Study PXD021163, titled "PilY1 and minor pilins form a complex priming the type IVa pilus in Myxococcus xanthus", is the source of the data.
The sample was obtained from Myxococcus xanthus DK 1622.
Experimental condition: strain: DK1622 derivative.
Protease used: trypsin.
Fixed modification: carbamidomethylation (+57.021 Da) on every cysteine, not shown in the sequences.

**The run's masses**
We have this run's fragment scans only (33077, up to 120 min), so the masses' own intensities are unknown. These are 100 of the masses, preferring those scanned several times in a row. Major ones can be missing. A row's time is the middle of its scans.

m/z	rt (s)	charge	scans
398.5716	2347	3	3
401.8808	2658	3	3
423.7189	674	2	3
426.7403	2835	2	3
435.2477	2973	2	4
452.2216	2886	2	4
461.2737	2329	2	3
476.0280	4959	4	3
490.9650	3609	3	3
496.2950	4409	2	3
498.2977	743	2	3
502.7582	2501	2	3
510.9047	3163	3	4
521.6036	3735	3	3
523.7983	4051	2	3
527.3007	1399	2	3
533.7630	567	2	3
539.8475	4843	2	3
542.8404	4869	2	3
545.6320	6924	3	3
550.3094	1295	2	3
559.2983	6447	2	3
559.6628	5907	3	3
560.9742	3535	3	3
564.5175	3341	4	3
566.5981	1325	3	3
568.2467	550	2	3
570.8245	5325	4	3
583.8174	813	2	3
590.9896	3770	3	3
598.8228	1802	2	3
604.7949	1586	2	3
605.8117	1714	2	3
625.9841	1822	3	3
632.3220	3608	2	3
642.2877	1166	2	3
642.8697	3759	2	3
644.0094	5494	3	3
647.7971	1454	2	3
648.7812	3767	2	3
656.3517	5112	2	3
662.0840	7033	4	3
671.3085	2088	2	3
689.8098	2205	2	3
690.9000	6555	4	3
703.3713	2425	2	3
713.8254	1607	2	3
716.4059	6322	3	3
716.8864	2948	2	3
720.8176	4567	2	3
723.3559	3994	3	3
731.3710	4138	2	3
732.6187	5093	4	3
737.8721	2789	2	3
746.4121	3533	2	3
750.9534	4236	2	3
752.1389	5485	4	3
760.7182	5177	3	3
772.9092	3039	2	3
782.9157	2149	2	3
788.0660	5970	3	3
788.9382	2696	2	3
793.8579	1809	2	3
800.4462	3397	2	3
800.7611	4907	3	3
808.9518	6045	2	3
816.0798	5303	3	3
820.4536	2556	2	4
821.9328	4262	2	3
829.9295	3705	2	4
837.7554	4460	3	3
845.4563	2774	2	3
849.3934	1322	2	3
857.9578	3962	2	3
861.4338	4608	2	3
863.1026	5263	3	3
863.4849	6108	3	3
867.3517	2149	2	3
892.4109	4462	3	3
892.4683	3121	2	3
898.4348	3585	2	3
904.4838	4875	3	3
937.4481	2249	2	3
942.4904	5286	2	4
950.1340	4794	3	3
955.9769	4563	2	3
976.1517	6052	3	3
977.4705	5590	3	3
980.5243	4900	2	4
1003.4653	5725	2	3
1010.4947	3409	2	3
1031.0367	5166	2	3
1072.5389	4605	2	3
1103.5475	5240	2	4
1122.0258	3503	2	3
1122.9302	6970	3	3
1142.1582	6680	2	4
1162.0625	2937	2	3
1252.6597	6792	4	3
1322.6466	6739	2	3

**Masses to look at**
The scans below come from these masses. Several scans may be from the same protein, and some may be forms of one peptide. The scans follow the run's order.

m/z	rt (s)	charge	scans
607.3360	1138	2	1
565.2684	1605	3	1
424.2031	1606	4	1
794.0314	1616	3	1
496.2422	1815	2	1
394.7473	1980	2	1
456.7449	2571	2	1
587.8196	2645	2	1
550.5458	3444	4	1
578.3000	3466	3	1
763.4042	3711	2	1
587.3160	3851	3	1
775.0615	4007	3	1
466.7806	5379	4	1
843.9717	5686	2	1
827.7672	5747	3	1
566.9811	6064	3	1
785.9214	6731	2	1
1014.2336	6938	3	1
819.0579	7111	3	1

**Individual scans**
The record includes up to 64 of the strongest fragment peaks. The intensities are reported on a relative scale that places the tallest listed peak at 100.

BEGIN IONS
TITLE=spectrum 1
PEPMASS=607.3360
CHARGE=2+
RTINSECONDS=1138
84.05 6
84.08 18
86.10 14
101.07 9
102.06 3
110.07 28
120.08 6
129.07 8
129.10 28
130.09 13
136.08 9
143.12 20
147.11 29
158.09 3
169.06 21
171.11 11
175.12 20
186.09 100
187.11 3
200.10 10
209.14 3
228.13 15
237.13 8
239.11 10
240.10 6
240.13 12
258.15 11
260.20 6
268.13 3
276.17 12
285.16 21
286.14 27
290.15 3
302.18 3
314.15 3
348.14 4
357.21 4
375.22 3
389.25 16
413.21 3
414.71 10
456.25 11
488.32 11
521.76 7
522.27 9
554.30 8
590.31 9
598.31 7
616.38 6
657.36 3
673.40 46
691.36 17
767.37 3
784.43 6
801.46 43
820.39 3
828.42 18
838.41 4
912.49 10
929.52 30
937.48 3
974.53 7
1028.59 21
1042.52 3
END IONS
Leading candidate: GQVQQGQVLTR (confident)
Protein: Putative endonuclease Z1 domain-containing protein (MXAN_3602, Q1D6D3)
Matched peaks:
- 186.09: b2
- 673.40: y6
- 801.46: y7
- 929.52: y8
- 169.06: b2-17
- 1028.59: y9
- 285.16: b3
- 175.12: y1
- 389.25: y3
- 228.13: QV internal
- 86.10: immonium L/I
- 276.17: y2
- 456.25: y8-18^2+
- 488.32: y4
- 912.49: y8-17
- 101.07: immonium Q
- 84.05: immonium Q-17
- 784.43: y7-17
- 616.38: y5
- 158.09: a2
- 413.21: b4
- 268.13: b3-17
- 314.15: QQG internal
Probably co-isolated: GIDVHTGSAVEK (2+, m/z 606.82): y1 147.11, b2 171.11, b3 286.14, y3 375.22, b5 522.27, y6 590.31, y7 691.36, b8 767.37, y8 828.42, b9 838.41, y10 1042.52

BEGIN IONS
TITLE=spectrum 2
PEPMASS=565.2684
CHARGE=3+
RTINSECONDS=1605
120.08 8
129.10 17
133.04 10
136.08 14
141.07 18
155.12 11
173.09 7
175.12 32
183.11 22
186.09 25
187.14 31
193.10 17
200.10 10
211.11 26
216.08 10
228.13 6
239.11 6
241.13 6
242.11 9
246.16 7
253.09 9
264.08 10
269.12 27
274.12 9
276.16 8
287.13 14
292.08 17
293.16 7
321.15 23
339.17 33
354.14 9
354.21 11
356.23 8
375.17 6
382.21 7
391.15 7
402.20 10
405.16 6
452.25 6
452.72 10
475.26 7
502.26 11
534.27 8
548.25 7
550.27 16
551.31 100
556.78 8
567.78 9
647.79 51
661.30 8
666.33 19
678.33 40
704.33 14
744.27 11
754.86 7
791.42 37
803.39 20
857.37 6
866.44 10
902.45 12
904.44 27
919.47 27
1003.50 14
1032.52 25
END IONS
Leading candidate: GGATICMVTHDPAHAR (confident)
Protein: ABC transporter, ATP-binding protein (MXAN_7145, Q1CWG5)
Matched peaks:
- 551.31: y5
- 647.79: y11^2+
- 175.12: y1
- 269.12: b4-18
- 904.44: y8
- 186.09: b3
- 803.39: y7
- 666.33: y6
- 292.08: CM internal
- 704.33: y12^2+
- 287.13: b4
- 1003.50: y9
- 502.26: y9^2+
- 452.72: y8^2+
- 402.20: y7^2+
- 264.08: CM-28 internal
- 133.04: immonium C(cam)
- 567.78: y10^2+
- 274.12: IC internal
- 354.14: THD internal
- 253.09: HD internal
- 276.16: y5^2+
- 534.27: y5-17
- 246.16: y2
- 382.21: b5-18
- 391.15: CMV internal
- 754.86: y13^2+
- 173.09: AT internal
- 405.16: ICM internal
- 239.11: TH internal
- 375.17: TIC internal

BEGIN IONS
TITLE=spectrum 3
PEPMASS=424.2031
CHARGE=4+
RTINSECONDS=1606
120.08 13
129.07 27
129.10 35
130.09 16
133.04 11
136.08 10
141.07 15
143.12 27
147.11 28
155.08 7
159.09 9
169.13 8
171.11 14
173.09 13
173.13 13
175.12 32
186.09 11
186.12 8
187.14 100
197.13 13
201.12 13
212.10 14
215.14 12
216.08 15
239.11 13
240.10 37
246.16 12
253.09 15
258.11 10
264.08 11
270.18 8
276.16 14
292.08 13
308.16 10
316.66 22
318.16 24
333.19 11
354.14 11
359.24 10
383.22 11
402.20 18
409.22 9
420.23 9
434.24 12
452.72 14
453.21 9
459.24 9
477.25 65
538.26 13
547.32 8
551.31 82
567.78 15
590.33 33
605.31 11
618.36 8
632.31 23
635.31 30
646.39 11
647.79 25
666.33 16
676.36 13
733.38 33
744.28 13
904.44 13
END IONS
Same neutral mass as scan 2, in a different charge state and at about the same time. The peaks in common include scan 2's y5, y5^2+, y6, y7^2+, y8, y8^2+, y10^2+ and y11^2+.
Leading candidate: GGATICMVTHDPAHAR (confident)
Protein: ABC transporter, ATP-binding protein (MXAN_7145, Q1CWG5)
Matched peaks:
- 551.31: y5
- 175.12: y1
- 647.79: y11^2+
- 402.20: y7^2+
- 666.33: y6
- 567.78: y10^2+
- 276.16: y5^2+
- 452.72: y8^2+
- 904.44: y8
- 246.16: y2
- 383.22: y3
- 354.14: THD internal
- 186.09: b3
- 133.04: immonium C(cam)

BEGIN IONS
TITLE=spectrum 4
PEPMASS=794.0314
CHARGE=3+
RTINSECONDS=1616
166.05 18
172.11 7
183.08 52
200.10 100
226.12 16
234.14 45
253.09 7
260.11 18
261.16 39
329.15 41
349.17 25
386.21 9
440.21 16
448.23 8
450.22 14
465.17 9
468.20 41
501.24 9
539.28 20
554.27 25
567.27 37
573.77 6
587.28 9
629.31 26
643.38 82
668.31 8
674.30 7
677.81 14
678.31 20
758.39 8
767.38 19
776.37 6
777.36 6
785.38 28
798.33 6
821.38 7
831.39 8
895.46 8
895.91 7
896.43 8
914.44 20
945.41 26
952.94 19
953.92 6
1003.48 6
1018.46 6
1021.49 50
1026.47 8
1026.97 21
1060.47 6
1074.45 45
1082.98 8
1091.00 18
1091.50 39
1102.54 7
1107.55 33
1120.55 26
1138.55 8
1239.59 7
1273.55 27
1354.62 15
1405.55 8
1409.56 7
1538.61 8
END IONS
Leading candidate: AQEFNEEGRPDPDHDPTAINK (confident)
Protein: Putative endonuclease Z1 domain-containing protein (MXAN_3602, Q1D6D3)
Matched peaks:
- 200.10: b2
- 643.38: y6
- 183.08: b2-17
- 329.15: b3
- 1091.50: y19^2+ M+1
- 261.16: y2
- 1107.55: y10
- 1273.55: b11
- 554.27: y10^2+
- 952.94: y17^2+
- 1091.00: y19^2+
- 465.17: DPDH internal
- 448.23: y8^2+
- 758.39: y7
- 1026.47: y18^2+
- 895.46: y8
- 831.39: y15^2+
- 172.11: a2
- 895.91: y16^2+
- 1060.47: b19^2+

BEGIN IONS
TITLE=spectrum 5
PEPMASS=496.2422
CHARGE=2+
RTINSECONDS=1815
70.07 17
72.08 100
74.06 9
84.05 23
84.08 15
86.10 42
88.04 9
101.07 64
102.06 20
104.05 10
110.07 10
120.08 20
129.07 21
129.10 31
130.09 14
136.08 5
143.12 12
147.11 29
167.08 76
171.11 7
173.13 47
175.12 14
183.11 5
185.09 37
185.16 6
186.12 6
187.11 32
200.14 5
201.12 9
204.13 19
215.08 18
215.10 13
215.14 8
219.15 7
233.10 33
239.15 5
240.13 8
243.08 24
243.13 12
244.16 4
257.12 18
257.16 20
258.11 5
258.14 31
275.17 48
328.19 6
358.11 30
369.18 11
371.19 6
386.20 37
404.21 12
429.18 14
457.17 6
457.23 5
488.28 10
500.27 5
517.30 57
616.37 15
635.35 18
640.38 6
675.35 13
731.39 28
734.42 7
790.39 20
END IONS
Leading candidate: EMDVLEQK (confident)
Protein: PilO (pilO, Q306N4)
Matched peaks:
- 72.08: immonium V
- 101.07: immonium Q
- 517.30: y4
- 275.17: y2
- 86.10: immonium L/I
- 386.20: y3-18
- 233.10: a2
- 187.11: DV-28 internal
- 258.14: y2-17
- 129.10: y1-18
- 358.11: b3-18
- 147.11: y1
- 731.39: y6
- 243.08: b2-18
- 84.05: immonium E-18
- 102.06: a1
- 257.16: y2-18
- 84.08: immonium K-17
- 616.37: y5
- 130.09: y1-17
- 215.10: DV internal
- 243.13: LE internal
- 404.21: y3
- 104.05: immonium M
- 88.04: immonium D
- 215.14: LE-28 internal
- 457.17: b4-18
- 328.19: DVL internal
- 371.19: LEQ internal
- 258.11: EQ internal
- 500.27: y4-17
- 457.23: DVLE internal

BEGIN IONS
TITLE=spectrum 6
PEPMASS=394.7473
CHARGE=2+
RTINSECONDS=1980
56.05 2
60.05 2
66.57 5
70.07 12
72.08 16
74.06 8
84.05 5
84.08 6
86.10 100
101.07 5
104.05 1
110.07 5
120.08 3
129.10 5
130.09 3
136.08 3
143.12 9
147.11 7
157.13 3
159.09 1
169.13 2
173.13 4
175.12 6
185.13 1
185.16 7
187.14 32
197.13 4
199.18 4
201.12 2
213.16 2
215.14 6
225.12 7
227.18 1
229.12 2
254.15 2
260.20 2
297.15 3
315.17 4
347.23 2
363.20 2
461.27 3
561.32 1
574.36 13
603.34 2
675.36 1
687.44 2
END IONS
Leading candidate: TLINSIK (confident)
Protein: Ribosomal RNA small subunit methyltransferase A (rsmA, Q1DAP2)
Matched peaks:
- 86.10: immonium L/I
- 187.14: a2
- 574.36: y5
- 74.06: a1
- 147.11: y1
- 215.14: b2
- 84.08: immonium K-17
- 129.10: y1-18
- 197.13: b2-18
- 173.13: SI-28 internal
- 199.18: LI-28 internal
- 315.17: INS internal
- 461.27: y4
- 130.09: y1-17
- 297.15: INS-18 internal
- 201.12: SI internal
- 260.20: y2
- 60.05: immonium S
- 347.23: y3
- 687.44: y6
- 227.18: LI internal

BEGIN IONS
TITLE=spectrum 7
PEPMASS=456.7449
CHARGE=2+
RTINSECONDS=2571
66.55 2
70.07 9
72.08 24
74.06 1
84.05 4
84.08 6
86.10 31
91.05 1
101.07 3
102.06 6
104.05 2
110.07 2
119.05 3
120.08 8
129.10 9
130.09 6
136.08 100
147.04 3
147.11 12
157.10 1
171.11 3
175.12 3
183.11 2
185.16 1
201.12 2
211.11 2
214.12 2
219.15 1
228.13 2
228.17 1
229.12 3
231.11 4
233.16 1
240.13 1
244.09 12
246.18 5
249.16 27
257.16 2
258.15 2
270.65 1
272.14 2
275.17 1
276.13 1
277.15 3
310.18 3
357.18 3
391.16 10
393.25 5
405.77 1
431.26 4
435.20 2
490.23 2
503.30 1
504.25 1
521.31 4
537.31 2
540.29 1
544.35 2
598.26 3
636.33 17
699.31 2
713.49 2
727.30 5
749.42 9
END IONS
Leading candidate: YLDQFVK (confident)
Protein: PilO (pilO, Q306N4)
Matched peaks:
- 136.08: immonium Y
- 86.10: immonium L/I
- 249.16: a2
- 72.08: immonium V
- 636.33: y5
- 244.09: DQ internal
- 147.11: y1
- 391.16: DQF internal
- 749.42: y6
- 129.10: y1-18
- 120.08: immonium F
- 84.08: immonium K-17
- 130.09: y1-17
- 246.18: y2
- 393.25: y3
- 84.05: immonium Q-17
- 521.31: y4
- 101.07: immonium Q
- 357.18: LDQ internal
- 229.12: LD internal
- 277.15: b2
- 201.12: LD-28 internal
- 490.23: DQFV internal
- 504.25: LDQF internal
- 503.30: y4-18
- 276.13: QF internal
- 228.17: y2-18

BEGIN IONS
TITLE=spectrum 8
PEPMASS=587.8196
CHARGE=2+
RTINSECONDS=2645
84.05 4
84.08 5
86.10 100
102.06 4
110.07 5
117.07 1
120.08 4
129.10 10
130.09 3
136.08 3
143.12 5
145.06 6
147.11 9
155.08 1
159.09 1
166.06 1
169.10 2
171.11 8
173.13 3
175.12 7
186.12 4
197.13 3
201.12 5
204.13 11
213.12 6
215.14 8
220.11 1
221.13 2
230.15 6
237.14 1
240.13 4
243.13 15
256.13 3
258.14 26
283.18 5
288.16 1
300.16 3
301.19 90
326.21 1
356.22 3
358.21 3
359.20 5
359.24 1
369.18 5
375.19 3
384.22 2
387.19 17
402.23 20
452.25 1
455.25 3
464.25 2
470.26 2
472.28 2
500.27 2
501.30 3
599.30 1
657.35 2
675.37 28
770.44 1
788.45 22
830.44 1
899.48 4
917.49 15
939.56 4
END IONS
Leading candidate: SGLELSSVTPGK (confident)
Protein: PilO (pilO, Q306N4)
Matched peaks:
- 86.10: immonium L/I
- 301.19: y3
- 675.37: y7
- 258.14: b3
- 788.45: y8
- 402.23: y4
- 387.19: b4
- 917.49: y9
- 243.13: LE internal
- 204.13: y2
- 129.10: y1-18
- 147.11: y1
- 171.11: GL internal
- 215.14: LE-28 internal
- 145.06: b2
- 230.15: a3
- 143.12: GL-28 internal
- 84.08: immonium K-17
- 283.18: y3-18
- 369.18: b4-18
- 201.12: LS internal
- 102.06: immonium E
- 899.48: y9-18
- 186.12: y2-18
- 84.05: immonium E-18
- 240.13: b3-18
- 300.16: GLE internal
- 501.30: y5
- 375.19: SSVT internal
- 356.22: LEL internal
- 256.13: TPG internal
- 173.13: LS-28 internal
- 130.09: y1-17
- 384.22: y4-18
- 657.35: y7-18
- 500.27: b5
- 117.07: a2
- 288.16: LSS internal
- 155.08: PG internal
- 770.44: y8-18

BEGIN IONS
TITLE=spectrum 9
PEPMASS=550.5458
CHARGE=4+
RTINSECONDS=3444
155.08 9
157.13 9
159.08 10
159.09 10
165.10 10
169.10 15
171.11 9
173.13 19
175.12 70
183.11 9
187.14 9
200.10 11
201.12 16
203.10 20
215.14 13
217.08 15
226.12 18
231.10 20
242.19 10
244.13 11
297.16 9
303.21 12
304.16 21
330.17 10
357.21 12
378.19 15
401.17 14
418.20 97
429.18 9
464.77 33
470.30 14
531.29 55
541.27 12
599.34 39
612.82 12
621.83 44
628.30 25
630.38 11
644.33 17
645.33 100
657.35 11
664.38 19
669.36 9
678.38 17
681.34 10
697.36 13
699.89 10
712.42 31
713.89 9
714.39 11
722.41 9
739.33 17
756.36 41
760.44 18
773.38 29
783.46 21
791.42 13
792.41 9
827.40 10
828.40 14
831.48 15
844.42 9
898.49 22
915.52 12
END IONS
Leading candidate: KLDLELADKSEIAQNLNER (confident)
Protein: PilO (pilO, Q306N4)
Matched peaks:
- 645.33: y5
- 418.20: y3
- 175.12: y1
- 531.29: y4
- 621.83: b11^2+
- 756.36: y6-17
- 599.34: b5
- 712.42: b6
- 773.38: y6
- 628.30: y5-17
- 898.49: b8
- 783.46: b7
- 304.16: y2
- 678.38: b12^2+
- 378.19: y6-18^2+
- 217.08: SE internal
- 470.30: b4
- 401.17: y3-17
- 612.82: b11-18^2+
- 357.21: b3
- 714.39: b13^2+ M+1
- 244.13: DK internal
- 200.10: AQ internal
- 330.17: SEI internal
- 242.19: b2
- 827.40: y7-17
- 792.41: y14-17^2+
- 669.36: b12-18^2+
- 844.42: y7
- 713.89: b13^2+

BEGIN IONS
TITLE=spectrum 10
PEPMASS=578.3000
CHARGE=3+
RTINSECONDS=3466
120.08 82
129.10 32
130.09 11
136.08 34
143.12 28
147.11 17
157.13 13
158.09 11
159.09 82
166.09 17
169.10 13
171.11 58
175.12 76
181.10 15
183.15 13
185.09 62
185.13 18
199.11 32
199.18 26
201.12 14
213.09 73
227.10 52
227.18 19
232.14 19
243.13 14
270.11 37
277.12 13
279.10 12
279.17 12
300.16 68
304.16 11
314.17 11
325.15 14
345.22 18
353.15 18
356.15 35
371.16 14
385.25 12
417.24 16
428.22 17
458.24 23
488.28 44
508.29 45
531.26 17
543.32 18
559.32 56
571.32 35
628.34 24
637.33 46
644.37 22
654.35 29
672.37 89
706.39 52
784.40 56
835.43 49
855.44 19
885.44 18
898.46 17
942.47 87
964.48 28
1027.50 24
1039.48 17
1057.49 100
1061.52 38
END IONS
Leading candidate: RAETLTPEEFAAIER (confident)
Protein: Ribosomal RNA small subunit methyltransferase A (rsmA, Q1DAP2)
Matched peaks:
- 672.37: b6
- 120.08: immonium F
- 175.12: y1
- 559.32: y5
- 706.39: y6
- 835.43: y7
- 488.28: y4
- 1061.52: y9
- 571.32: b5
- 356.15: PEE internal
- 654.35: b6-18
- 964.48: y8
- 1027.50: b9
- 458.24: b4
- 644.37: a6
- 543.32: a5
- 531.26: y9^2+
- 898.46: b8
- 417.24: y3
- 304.16: y2
- 158.09: y1-17
- 314.17: AIE internal

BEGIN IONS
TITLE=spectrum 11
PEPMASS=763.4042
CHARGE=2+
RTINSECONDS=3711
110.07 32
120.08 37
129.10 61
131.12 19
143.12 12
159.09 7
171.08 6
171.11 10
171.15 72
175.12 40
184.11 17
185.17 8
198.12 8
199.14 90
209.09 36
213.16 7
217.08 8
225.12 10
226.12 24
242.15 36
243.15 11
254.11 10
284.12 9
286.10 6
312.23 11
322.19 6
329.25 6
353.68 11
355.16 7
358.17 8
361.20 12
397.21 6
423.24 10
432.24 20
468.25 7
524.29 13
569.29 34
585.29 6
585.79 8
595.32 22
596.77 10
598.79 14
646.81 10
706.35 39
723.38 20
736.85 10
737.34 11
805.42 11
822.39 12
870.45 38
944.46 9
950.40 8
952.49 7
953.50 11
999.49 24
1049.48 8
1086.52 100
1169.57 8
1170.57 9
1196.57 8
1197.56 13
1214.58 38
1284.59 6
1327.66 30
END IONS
Leading candidate: VVLQSEFQATTFR (confident)
Protein: PilO (pilO, Q306N4)
Matched peaks:
- 1086.52: y9
- 199.14: b2
- 171.15: a2
- 175.12: y1
- 706.35: y6-17
- 870.45: y7
- 1214.58: y10
- 120.08: immonium F
- 242.15: LQ internal
- 1327.66: y11
- 999.49: y8
- 595.32: y5
- 723.38: y6
- 598.79: y10-18^2+
- 524.29: y4
- 1197.56: y10-17
- 312.23: b3
- 353.68: y6-17^2+
- 423.24: y3
- 217.08: SE internal
- 1196.57: y10-18
- 185.17: VL-28 internal
- 213.16: VL internal
- 322.19: y2
Probably co-isolated: NKDFTDRDAQVLGLSTDSEFVHHAWR (4+, m/z 761.87): b2 243.15, b3 358.17, y2 361.20, y3 432.24, y4 569.29, y6 805.42, y7 952.49

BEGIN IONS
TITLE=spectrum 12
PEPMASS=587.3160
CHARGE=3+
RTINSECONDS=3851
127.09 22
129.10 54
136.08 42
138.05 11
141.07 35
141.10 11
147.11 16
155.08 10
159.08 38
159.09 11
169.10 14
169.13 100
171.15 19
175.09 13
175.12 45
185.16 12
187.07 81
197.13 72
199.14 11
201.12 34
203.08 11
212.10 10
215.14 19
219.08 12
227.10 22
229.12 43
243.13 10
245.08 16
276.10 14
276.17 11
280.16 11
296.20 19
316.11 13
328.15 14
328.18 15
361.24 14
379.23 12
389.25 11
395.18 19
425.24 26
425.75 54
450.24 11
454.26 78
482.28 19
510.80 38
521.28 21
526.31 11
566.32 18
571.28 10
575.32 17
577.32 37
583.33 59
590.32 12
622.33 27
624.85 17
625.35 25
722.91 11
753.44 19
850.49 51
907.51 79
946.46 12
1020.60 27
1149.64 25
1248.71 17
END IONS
Leading candidate: ADEPVVELGPGLGHLTR (confident)
Protein: Ribosomal RNA small subunit methyltransferase A (rsmA, Q1DAP2)
Matched peaks:
- 169.13: PV-28 internal
- 187.07: b2
- 907.51: y9
- 454.26: y9^2+
- 197.13: PV internal
- 583.33: y5
- 425.75: y8^2+
- 850.49: y8
- 175.12: y1
- 229.12: VE internal
- 159.08: a2
- 510.80: y10^2+
- 201.12: VE-28 internal
- 1020.60: y10
- 425.24: EPVV internal
- 625.35: y12^2+ M+1
- 1149.64: y11
- 227.10: EP internal
- 127.09: GP-28 internal
- 215.14: LT internal
- 171.15: VV-28 internal
- 753.44: y7
- 296.20: PVV internal
- 482.28: y14^3+
- 566.32: y11-18^2+
- 1248.71: y12
- 624.85: y12^2+
- 575.32: y11^2+
- 245.08: DE internal
- 316.11: b3
- 199.14: VV internal
- 389.25: y3
- 526.31: y4
- 276.17: y2
- 212.10: GPG internal
- 243.13: EL internal
- 155.08: GP internal

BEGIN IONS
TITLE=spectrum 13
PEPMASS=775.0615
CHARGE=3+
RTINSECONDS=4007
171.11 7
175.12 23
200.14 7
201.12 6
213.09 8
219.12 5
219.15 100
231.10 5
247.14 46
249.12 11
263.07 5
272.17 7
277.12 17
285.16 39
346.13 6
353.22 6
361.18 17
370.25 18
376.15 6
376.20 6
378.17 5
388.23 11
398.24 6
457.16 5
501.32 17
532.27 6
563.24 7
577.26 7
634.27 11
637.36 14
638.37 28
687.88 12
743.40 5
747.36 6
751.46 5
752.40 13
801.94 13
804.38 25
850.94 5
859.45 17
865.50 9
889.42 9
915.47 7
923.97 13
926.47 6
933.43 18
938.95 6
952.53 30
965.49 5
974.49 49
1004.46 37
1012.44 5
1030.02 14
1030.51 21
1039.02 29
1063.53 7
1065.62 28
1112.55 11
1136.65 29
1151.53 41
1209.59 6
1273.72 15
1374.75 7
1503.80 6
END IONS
Leading candidate: VFETEDVETHALSNIHLNVR (confident)
Protein: ABC transporter, ATP-binding protein (MXAN_7145, Q1CWG5)
Matched peaks:
- 219.15: a2
- 974.49: y17^2+
- 247.14: b2
- 952.53: y8
- 1039.02: y18^2+
- 1136.65: y10
- 1065.62: y9
- 638.37: y5
- 175.12: y1
- 1030.51: y18-17^2+
- 859.45: y15^2+
- 277.12: FE internal
- 501.32: y4
- 1273.72: y11
- 637.36: y11^2+
- 1030.02: y18-18^2+
- 923.97: y16^2+
- 801.94: y14^2+
- 752.40: y13^2+
- 687.88: y12^2+
- 388.23: y3
- 249.12: FE-28 internal
- 1112.55: y19^2+
- 865.50: y7
- 213.09: ET-18 internal
- 1374.75: y12
- 915.47: y16-17^2+
- 346.13: TED internal
- 1503.80: y13
- 201.12: LS internal
- 850.94: y15-17^2+
- 231.10: ET internal
- 751.46: y6
- 965.49: y17-18^2+
- 743.40: y13-18^2+
- 378.17: FET internal

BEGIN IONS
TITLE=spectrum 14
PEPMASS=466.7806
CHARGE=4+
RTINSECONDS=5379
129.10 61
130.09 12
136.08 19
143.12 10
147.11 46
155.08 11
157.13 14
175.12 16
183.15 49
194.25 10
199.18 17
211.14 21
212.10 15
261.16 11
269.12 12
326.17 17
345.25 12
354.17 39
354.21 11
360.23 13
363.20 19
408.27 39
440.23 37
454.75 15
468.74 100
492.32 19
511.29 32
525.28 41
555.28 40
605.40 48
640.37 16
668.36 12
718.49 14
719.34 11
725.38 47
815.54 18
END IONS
Leading candidate: RNFHIGPGGIPLLFVVK (confident)
Protein: Putative endonuclease Z1 domain-containing protein (MXAN_3602, Q1D6D3)
Matched peaks:
- 468.74: b9^2+
- 129.10: y1-18
- 183.15: IP-28 internal
- 605.40: y5
- 725.38: b6
- 147.11: y1
- 525.28: b10^2+
- 555.28: b4
- 408.27: y7^2+
- 440.23: b8^2+
- 211.14: IP internal
- 363.20: b6^2+
- 492.32: y4
- 815.54: y7
- 326.17: b5-17^2+
- 640.37: a5
- 212.10: GPG internal
- 718.49: y6
- 360.23: LFV internal
- 668.36: b5
- 345.25: y3
- 130.09: y1-17
- 269.12: GPGG internal
- 261.16: LF internal
- 155.08: GP internal

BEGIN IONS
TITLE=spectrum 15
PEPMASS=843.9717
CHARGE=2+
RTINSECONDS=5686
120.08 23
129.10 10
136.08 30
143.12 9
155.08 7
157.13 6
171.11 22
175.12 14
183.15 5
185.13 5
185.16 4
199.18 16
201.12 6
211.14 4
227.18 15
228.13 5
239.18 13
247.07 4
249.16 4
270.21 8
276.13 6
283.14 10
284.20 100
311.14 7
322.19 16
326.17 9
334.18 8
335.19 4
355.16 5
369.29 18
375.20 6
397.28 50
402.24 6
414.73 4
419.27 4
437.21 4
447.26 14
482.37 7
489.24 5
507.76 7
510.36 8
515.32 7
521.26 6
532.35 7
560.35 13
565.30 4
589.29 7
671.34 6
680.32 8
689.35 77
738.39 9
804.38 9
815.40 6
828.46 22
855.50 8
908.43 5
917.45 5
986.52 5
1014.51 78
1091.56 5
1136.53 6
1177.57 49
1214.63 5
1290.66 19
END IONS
Leading candidate: GLLIIYPLDPAADTSK (confident)
Protein: Putative endonuclease Z1 domain-containing protein (MXAN_3602, Q1D6D3)
Matched peaks:
- 284.20: b3
- 1014.51: y10
- 689.35: y7
- 397.28: b4
- 1177.57: y11
- 136.08: immonium Y
- 171.11: b2
- 1290.66: y12
- 369.29: a4
- 199.18: LL-28 internal
- 227.18: LL internal
- 129.10: y1-18
- 143.12: a2
- 326.17: PLD internal
- 804.38: y8
- 510.36: b5
- 507.76: y10^2+
- 482.37: a5
- 589.29: y11^2+
- 671.34: y7-18
- 521.26: y5
- 355.16: DPAA internal
- 183.15: PL-28 internal
- 489.24: YPLD internal
- 917.45: y9
- 211.14: PL internal
- 565.30: PLDPAA internal
- 335.19: y3

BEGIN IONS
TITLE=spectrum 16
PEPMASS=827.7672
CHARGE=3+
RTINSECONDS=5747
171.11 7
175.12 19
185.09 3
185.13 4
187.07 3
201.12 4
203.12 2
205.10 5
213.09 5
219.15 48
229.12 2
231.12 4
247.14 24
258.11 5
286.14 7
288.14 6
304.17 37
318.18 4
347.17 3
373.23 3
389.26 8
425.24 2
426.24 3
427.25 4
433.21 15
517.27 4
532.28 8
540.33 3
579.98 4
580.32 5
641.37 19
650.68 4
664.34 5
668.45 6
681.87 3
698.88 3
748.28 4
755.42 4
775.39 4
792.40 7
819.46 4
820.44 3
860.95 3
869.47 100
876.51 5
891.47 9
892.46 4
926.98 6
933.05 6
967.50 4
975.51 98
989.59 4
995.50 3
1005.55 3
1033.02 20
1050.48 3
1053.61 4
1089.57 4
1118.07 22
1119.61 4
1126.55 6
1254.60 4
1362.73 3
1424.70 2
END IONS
Leading candidate: VFGLDPDPMLNAEEREPLGLIR (probable)
Protein: Putative endonuclease Z1 domain-containing protein (MXAN_3602, Q1D6D3)
Matched peaks:
- 869.47: y15^2+
- 975.51: y17^2+
- 219.15: a2
- 304.17: b3
- 247.14: b2
- 1118.07: y20^2+
- 1033.02: y18^2+
- 175.12: y1
- 433.21: FGLD internal
- 532.28: b5
- 171.11: GL internal
- 286.14: GLD internal
- 668.45: y6
- 926.98: y16^2+
- 213.09: DP internal
- 205.10: FG internal
- 318.18: FGL internal
- 201.12: LD-28 internal
- 755.42: y13^2+
- 1089.57: y19^2+
- 860.95: y15-17^2+
- 698.88: y12^2+
- 185.09: DP-28 internal
- 229.12: LD internal

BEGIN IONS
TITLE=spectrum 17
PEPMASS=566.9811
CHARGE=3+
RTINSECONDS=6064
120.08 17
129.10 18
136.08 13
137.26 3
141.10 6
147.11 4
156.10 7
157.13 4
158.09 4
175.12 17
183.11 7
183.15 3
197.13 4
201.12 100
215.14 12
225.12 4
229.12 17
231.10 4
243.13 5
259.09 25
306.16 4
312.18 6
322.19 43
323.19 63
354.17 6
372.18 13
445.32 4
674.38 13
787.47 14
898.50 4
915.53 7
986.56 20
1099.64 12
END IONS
Leading candidate: DIEELLAQINDIGKK (confident)
Protein: PilO (pilO, Q306N4)
Matched peaks:
- 201.12: a2
- 259.09: EE internal
- 986.56: y9
- 129.10: y1-18
- 229.12: b2
- 787.47: y7
- 674.38: y6
- 372.18: IEE internal
- 1099.64: y10
- 215.14: IE-28 internal
- 915.53: y8
- 354.17: IEE-18 internal
- 243.13: IE internal
- 225.12: IE-18 internal
- 231.10: EE-28 internal
- 898.50: y8-17
- 147.11: y1
- 445.32: y4

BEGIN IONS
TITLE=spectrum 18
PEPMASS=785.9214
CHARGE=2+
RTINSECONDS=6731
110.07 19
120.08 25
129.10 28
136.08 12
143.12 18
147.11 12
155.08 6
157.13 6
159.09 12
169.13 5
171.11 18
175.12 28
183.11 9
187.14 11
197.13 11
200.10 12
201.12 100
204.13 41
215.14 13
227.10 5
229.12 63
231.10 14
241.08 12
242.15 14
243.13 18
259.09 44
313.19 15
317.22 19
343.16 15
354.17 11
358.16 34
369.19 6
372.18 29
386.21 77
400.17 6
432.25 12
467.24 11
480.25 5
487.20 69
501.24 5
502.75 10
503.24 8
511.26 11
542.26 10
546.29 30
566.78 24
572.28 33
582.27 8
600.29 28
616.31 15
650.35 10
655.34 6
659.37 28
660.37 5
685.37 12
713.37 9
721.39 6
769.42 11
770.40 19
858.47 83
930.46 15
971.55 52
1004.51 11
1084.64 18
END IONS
Compared with scan 17, the neutral mass is about 128.09 Da lighter. Recurring here: that scan's b2 and y1. Shifted by that mass: scan 17's y4 to 317.22 (y3 here), y6 to 546.29 (y5 here), y7 to 659.37 (y6 here), y9 to 858.47 (y8 here), y10 to 971.55 (y9 here).
Leading candidate: DIEELLAQINDIGK (confident)
Protein: PilO (pilO, Q306N4)
Matched peaks:
- 201.12: a2
- 858.47: y8
- 487.20: b4
- 229.12: b2
- 971.55: y9
- 259.09: EE internal
- 204.13: y2
- 358.16: b3
- 546.29: y5
- 372.18: IEE internal
- 600.29: b5
- 659.37: y6
- 129.10: y1-18
- 317.22: y3
- 770.40: y7-17
- 1084.64: y10
- 243.13: IE internal
- 313.19: LAQ internal
- 343.16: IND internal
- 242.15: QI internal
- 231.10: EE-28 internal
- 215.14: IE-28 internal
- 241.08: EE-18 internal
- 432.25: y4
- 147.11: y1
- 200.10: AQ internal
- 769.42: y7-18
- 354.17: IEE-18 internal
- 713.37: b6
- 582.27: b5-18
Probably co-isolated: AVHDRDPAAAQVAEWIELLHDQALLTEGSTIADPNR (5+, m/z 785.40): b2 171.11, y1 175.12, y3 386.21, y4 501.24, y5 572.28, y9 930.46

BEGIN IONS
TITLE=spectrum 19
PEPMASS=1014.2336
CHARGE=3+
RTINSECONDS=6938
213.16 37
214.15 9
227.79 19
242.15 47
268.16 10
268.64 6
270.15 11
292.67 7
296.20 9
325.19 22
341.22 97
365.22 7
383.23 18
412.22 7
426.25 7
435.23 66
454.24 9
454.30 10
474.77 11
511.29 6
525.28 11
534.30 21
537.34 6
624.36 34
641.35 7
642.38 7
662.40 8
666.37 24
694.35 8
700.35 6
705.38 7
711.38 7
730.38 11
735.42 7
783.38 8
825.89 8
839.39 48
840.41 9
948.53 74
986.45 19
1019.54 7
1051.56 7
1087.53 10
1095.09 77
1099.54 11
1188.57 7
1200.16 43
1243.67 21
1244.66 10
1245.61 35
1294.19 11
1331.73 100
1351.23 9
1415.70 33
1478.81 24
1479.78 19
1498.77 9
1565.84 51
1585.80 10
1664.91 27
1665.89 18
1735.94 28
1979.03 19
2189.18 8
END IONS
Leading candidate: VLQLTSPIPIGWAVSFPASETALKVPYR (confident)
Protein: Putative endonuclease Z1 domain-containing protein (MXAN_3602, Q1D6D3)
Matched peaks:
- 1331.73: y12
- 341.22: b3
- 1095.09: y20^2+
- 435.23: y3
- 1565.84: y14
- 242.15: LQ internal
- 1200.16: y22^2+
- 213.16: b2
- 1735.94: y16
- 1664.91: y15
- 666.37: y12^2+
- 1478.81: y13
- 534.30: y4
- 1243.67: y23^2+
- 1979.03: y18
- 525.28: PIGWA internal
- 1294.19: y24^2+
- 454.30: b4
- 268.16: PIG internal
- 454.24: PIGW internal
- 214.15: LQ-28 internal
- 662.40: y5
- 2189.18: y20
- 642.38: b6
- 537.34: b5-18

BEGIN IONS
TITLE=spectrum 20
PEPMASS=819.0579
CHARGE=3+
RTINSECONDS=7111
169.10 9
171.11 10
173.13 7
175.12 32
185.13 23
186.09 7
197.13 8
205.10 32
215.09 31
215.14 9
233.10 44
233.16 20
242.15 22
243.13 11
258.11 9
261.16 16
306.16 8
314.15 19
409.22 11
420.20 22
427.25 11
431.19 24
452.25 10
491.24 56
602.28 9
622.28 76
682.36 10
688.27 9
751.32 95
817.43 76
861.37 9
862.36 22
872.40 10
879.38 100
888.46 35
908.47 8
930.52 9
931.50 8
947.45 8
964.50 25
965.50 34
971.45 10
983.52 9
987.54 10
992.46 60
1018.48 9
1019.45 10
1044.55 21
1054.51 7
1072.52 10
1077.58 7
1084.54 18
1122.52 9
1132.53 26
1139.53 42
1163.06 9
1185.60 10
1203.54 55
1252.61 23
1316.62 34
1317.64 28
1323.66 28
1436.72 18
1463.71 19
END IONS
Leading candidate: MTVSGNYHEIALFLQEMANMR (confident)
Protein: PilO (pilO, Q306N4)
Matched peaks:
- 879.38: y7
- 751.32: y6
- 622.28: y5
- 992.46: y8
- 491.24: y4
- 1203.54: b11
- 233.10: b2
- 1139.53: y9
- 1316.62: b12
- 175.12: y1
- 205.10: a2
- 215.09: b2-18
- 1323.66: y11
- 431.19: y7-18^2+
- 1252.61: y10
- 185.13: IA internal
- 420.20: y3
- 862.36: y7-17
- 242.15: LQ internal
- 233.16: LF-28 internal
- 1463.71: b13
- 314.15: b3-18
- 1436.72: y12
- 261.16: LF internal
- 427.25: EIAL internal
- 243.13: EI internal
- 602.28: b11^2+
- 215.14: EI-28 internal
- 861.37: y7-18
- 258.11: QE internal
- 1122.52: y9-17
- 1018.48: b18^2+
- 306.16: y2
- 186.09: AN internal

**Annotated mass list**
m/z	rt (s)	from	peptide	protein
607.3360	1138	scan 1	GQVQQGQVLTR	Putative endonuclease Z1 domain-containing protein (Q1D6D3)
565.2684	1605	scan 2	GGATICMVTHDPAHAR	ABC transporter, ATP-binding protein (Q1CWG5)
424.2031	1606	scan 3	GGATICMVTHDPAHAR	ABC transporter, ATP-binding protein (Q1CWG5)
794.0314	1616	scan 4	AQEFNEEGRPDPDHDPTAINK	Putative endonuclease Z1 domain-containing protein (Q1D6D3)
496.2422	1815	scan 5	EMDVLEQK	pilO
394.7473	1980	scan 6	TLINSIK	rsmA
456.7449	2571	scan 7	YLDQFVK	pilO
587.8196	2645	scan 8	SGLELSSVTPGK	pilO
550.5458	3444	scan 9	KLDLELADKSEIAQNLNER	pilO
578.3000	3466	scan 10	RAETLTPEEFAAIER	rsmA
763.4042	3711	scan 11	VVLQSEFQATTFR	pilO
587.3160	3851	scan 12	ADEPVVELGPGLGHLTR	rsmA
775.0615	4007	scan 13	VFETEDVETHALSNIHLNVR	ABC transporter, ATP-binding protein (Q1CWG5)
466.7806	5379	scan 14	RNFHIGPGGIPLLFVVK	Putative endonuclease Z1 domain-containing protein (Q1D6D3)
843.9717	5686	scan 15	GLLIIYPLDPAADTSK	Putative endonuclease Z1 domain-containing protein (Q1D6D3)
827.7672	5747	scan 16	VFGLDPDPMLNAEEREPLGLIR	Putative endonuclease Z1 domain-containing protein (Q1D6D3)
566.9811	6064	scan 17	DIEELLAQINDIGKK	pilO
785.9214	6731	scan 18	DIEELLAQINDIGK	pilO
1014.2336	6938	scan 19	VLQLTSPIPIGWAVSFPASETALKVPYR	Putative endonuclease Z1 domain-containing protein (Q1D6D3)
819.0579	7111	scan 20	MTVSGNYHEIALFLQEMANMR	pilO

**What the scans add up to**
- Scans 1, 4, 14, 15, 16 and 19: 6 peptides of Putative endonuclease Z1 domain-containing protein (MXAN_3602, Q1D6D3). These scans cover residues 18-28, 236-252, 304-324, 385-406 and 894-937 of its 951 residues.
- Scans 2, 3 and 13: 2 peptides of ABC transporter, ATP-binding protein (MXAN_7145, Q1CWG5). These scans cover residues 23-42 and 203-218 of its 238 residues.
- Scans 5, 7, 8, 9, 11, 17, 18 and 20: 8 peptides of PilO (pilO, Q306N4). These scans cover residues 4-10, 52-70, 73-80, 93-119, 135-155 and 175-187 of its 205 residues.
- Scans 6, 10 and 12: 3 peptides of Ribosomal RNA small subunit methyltransferase A (rsmA, Q1DAP2). These scans cover residues 41-57, 224-230 and 255-269 of its 283 residues.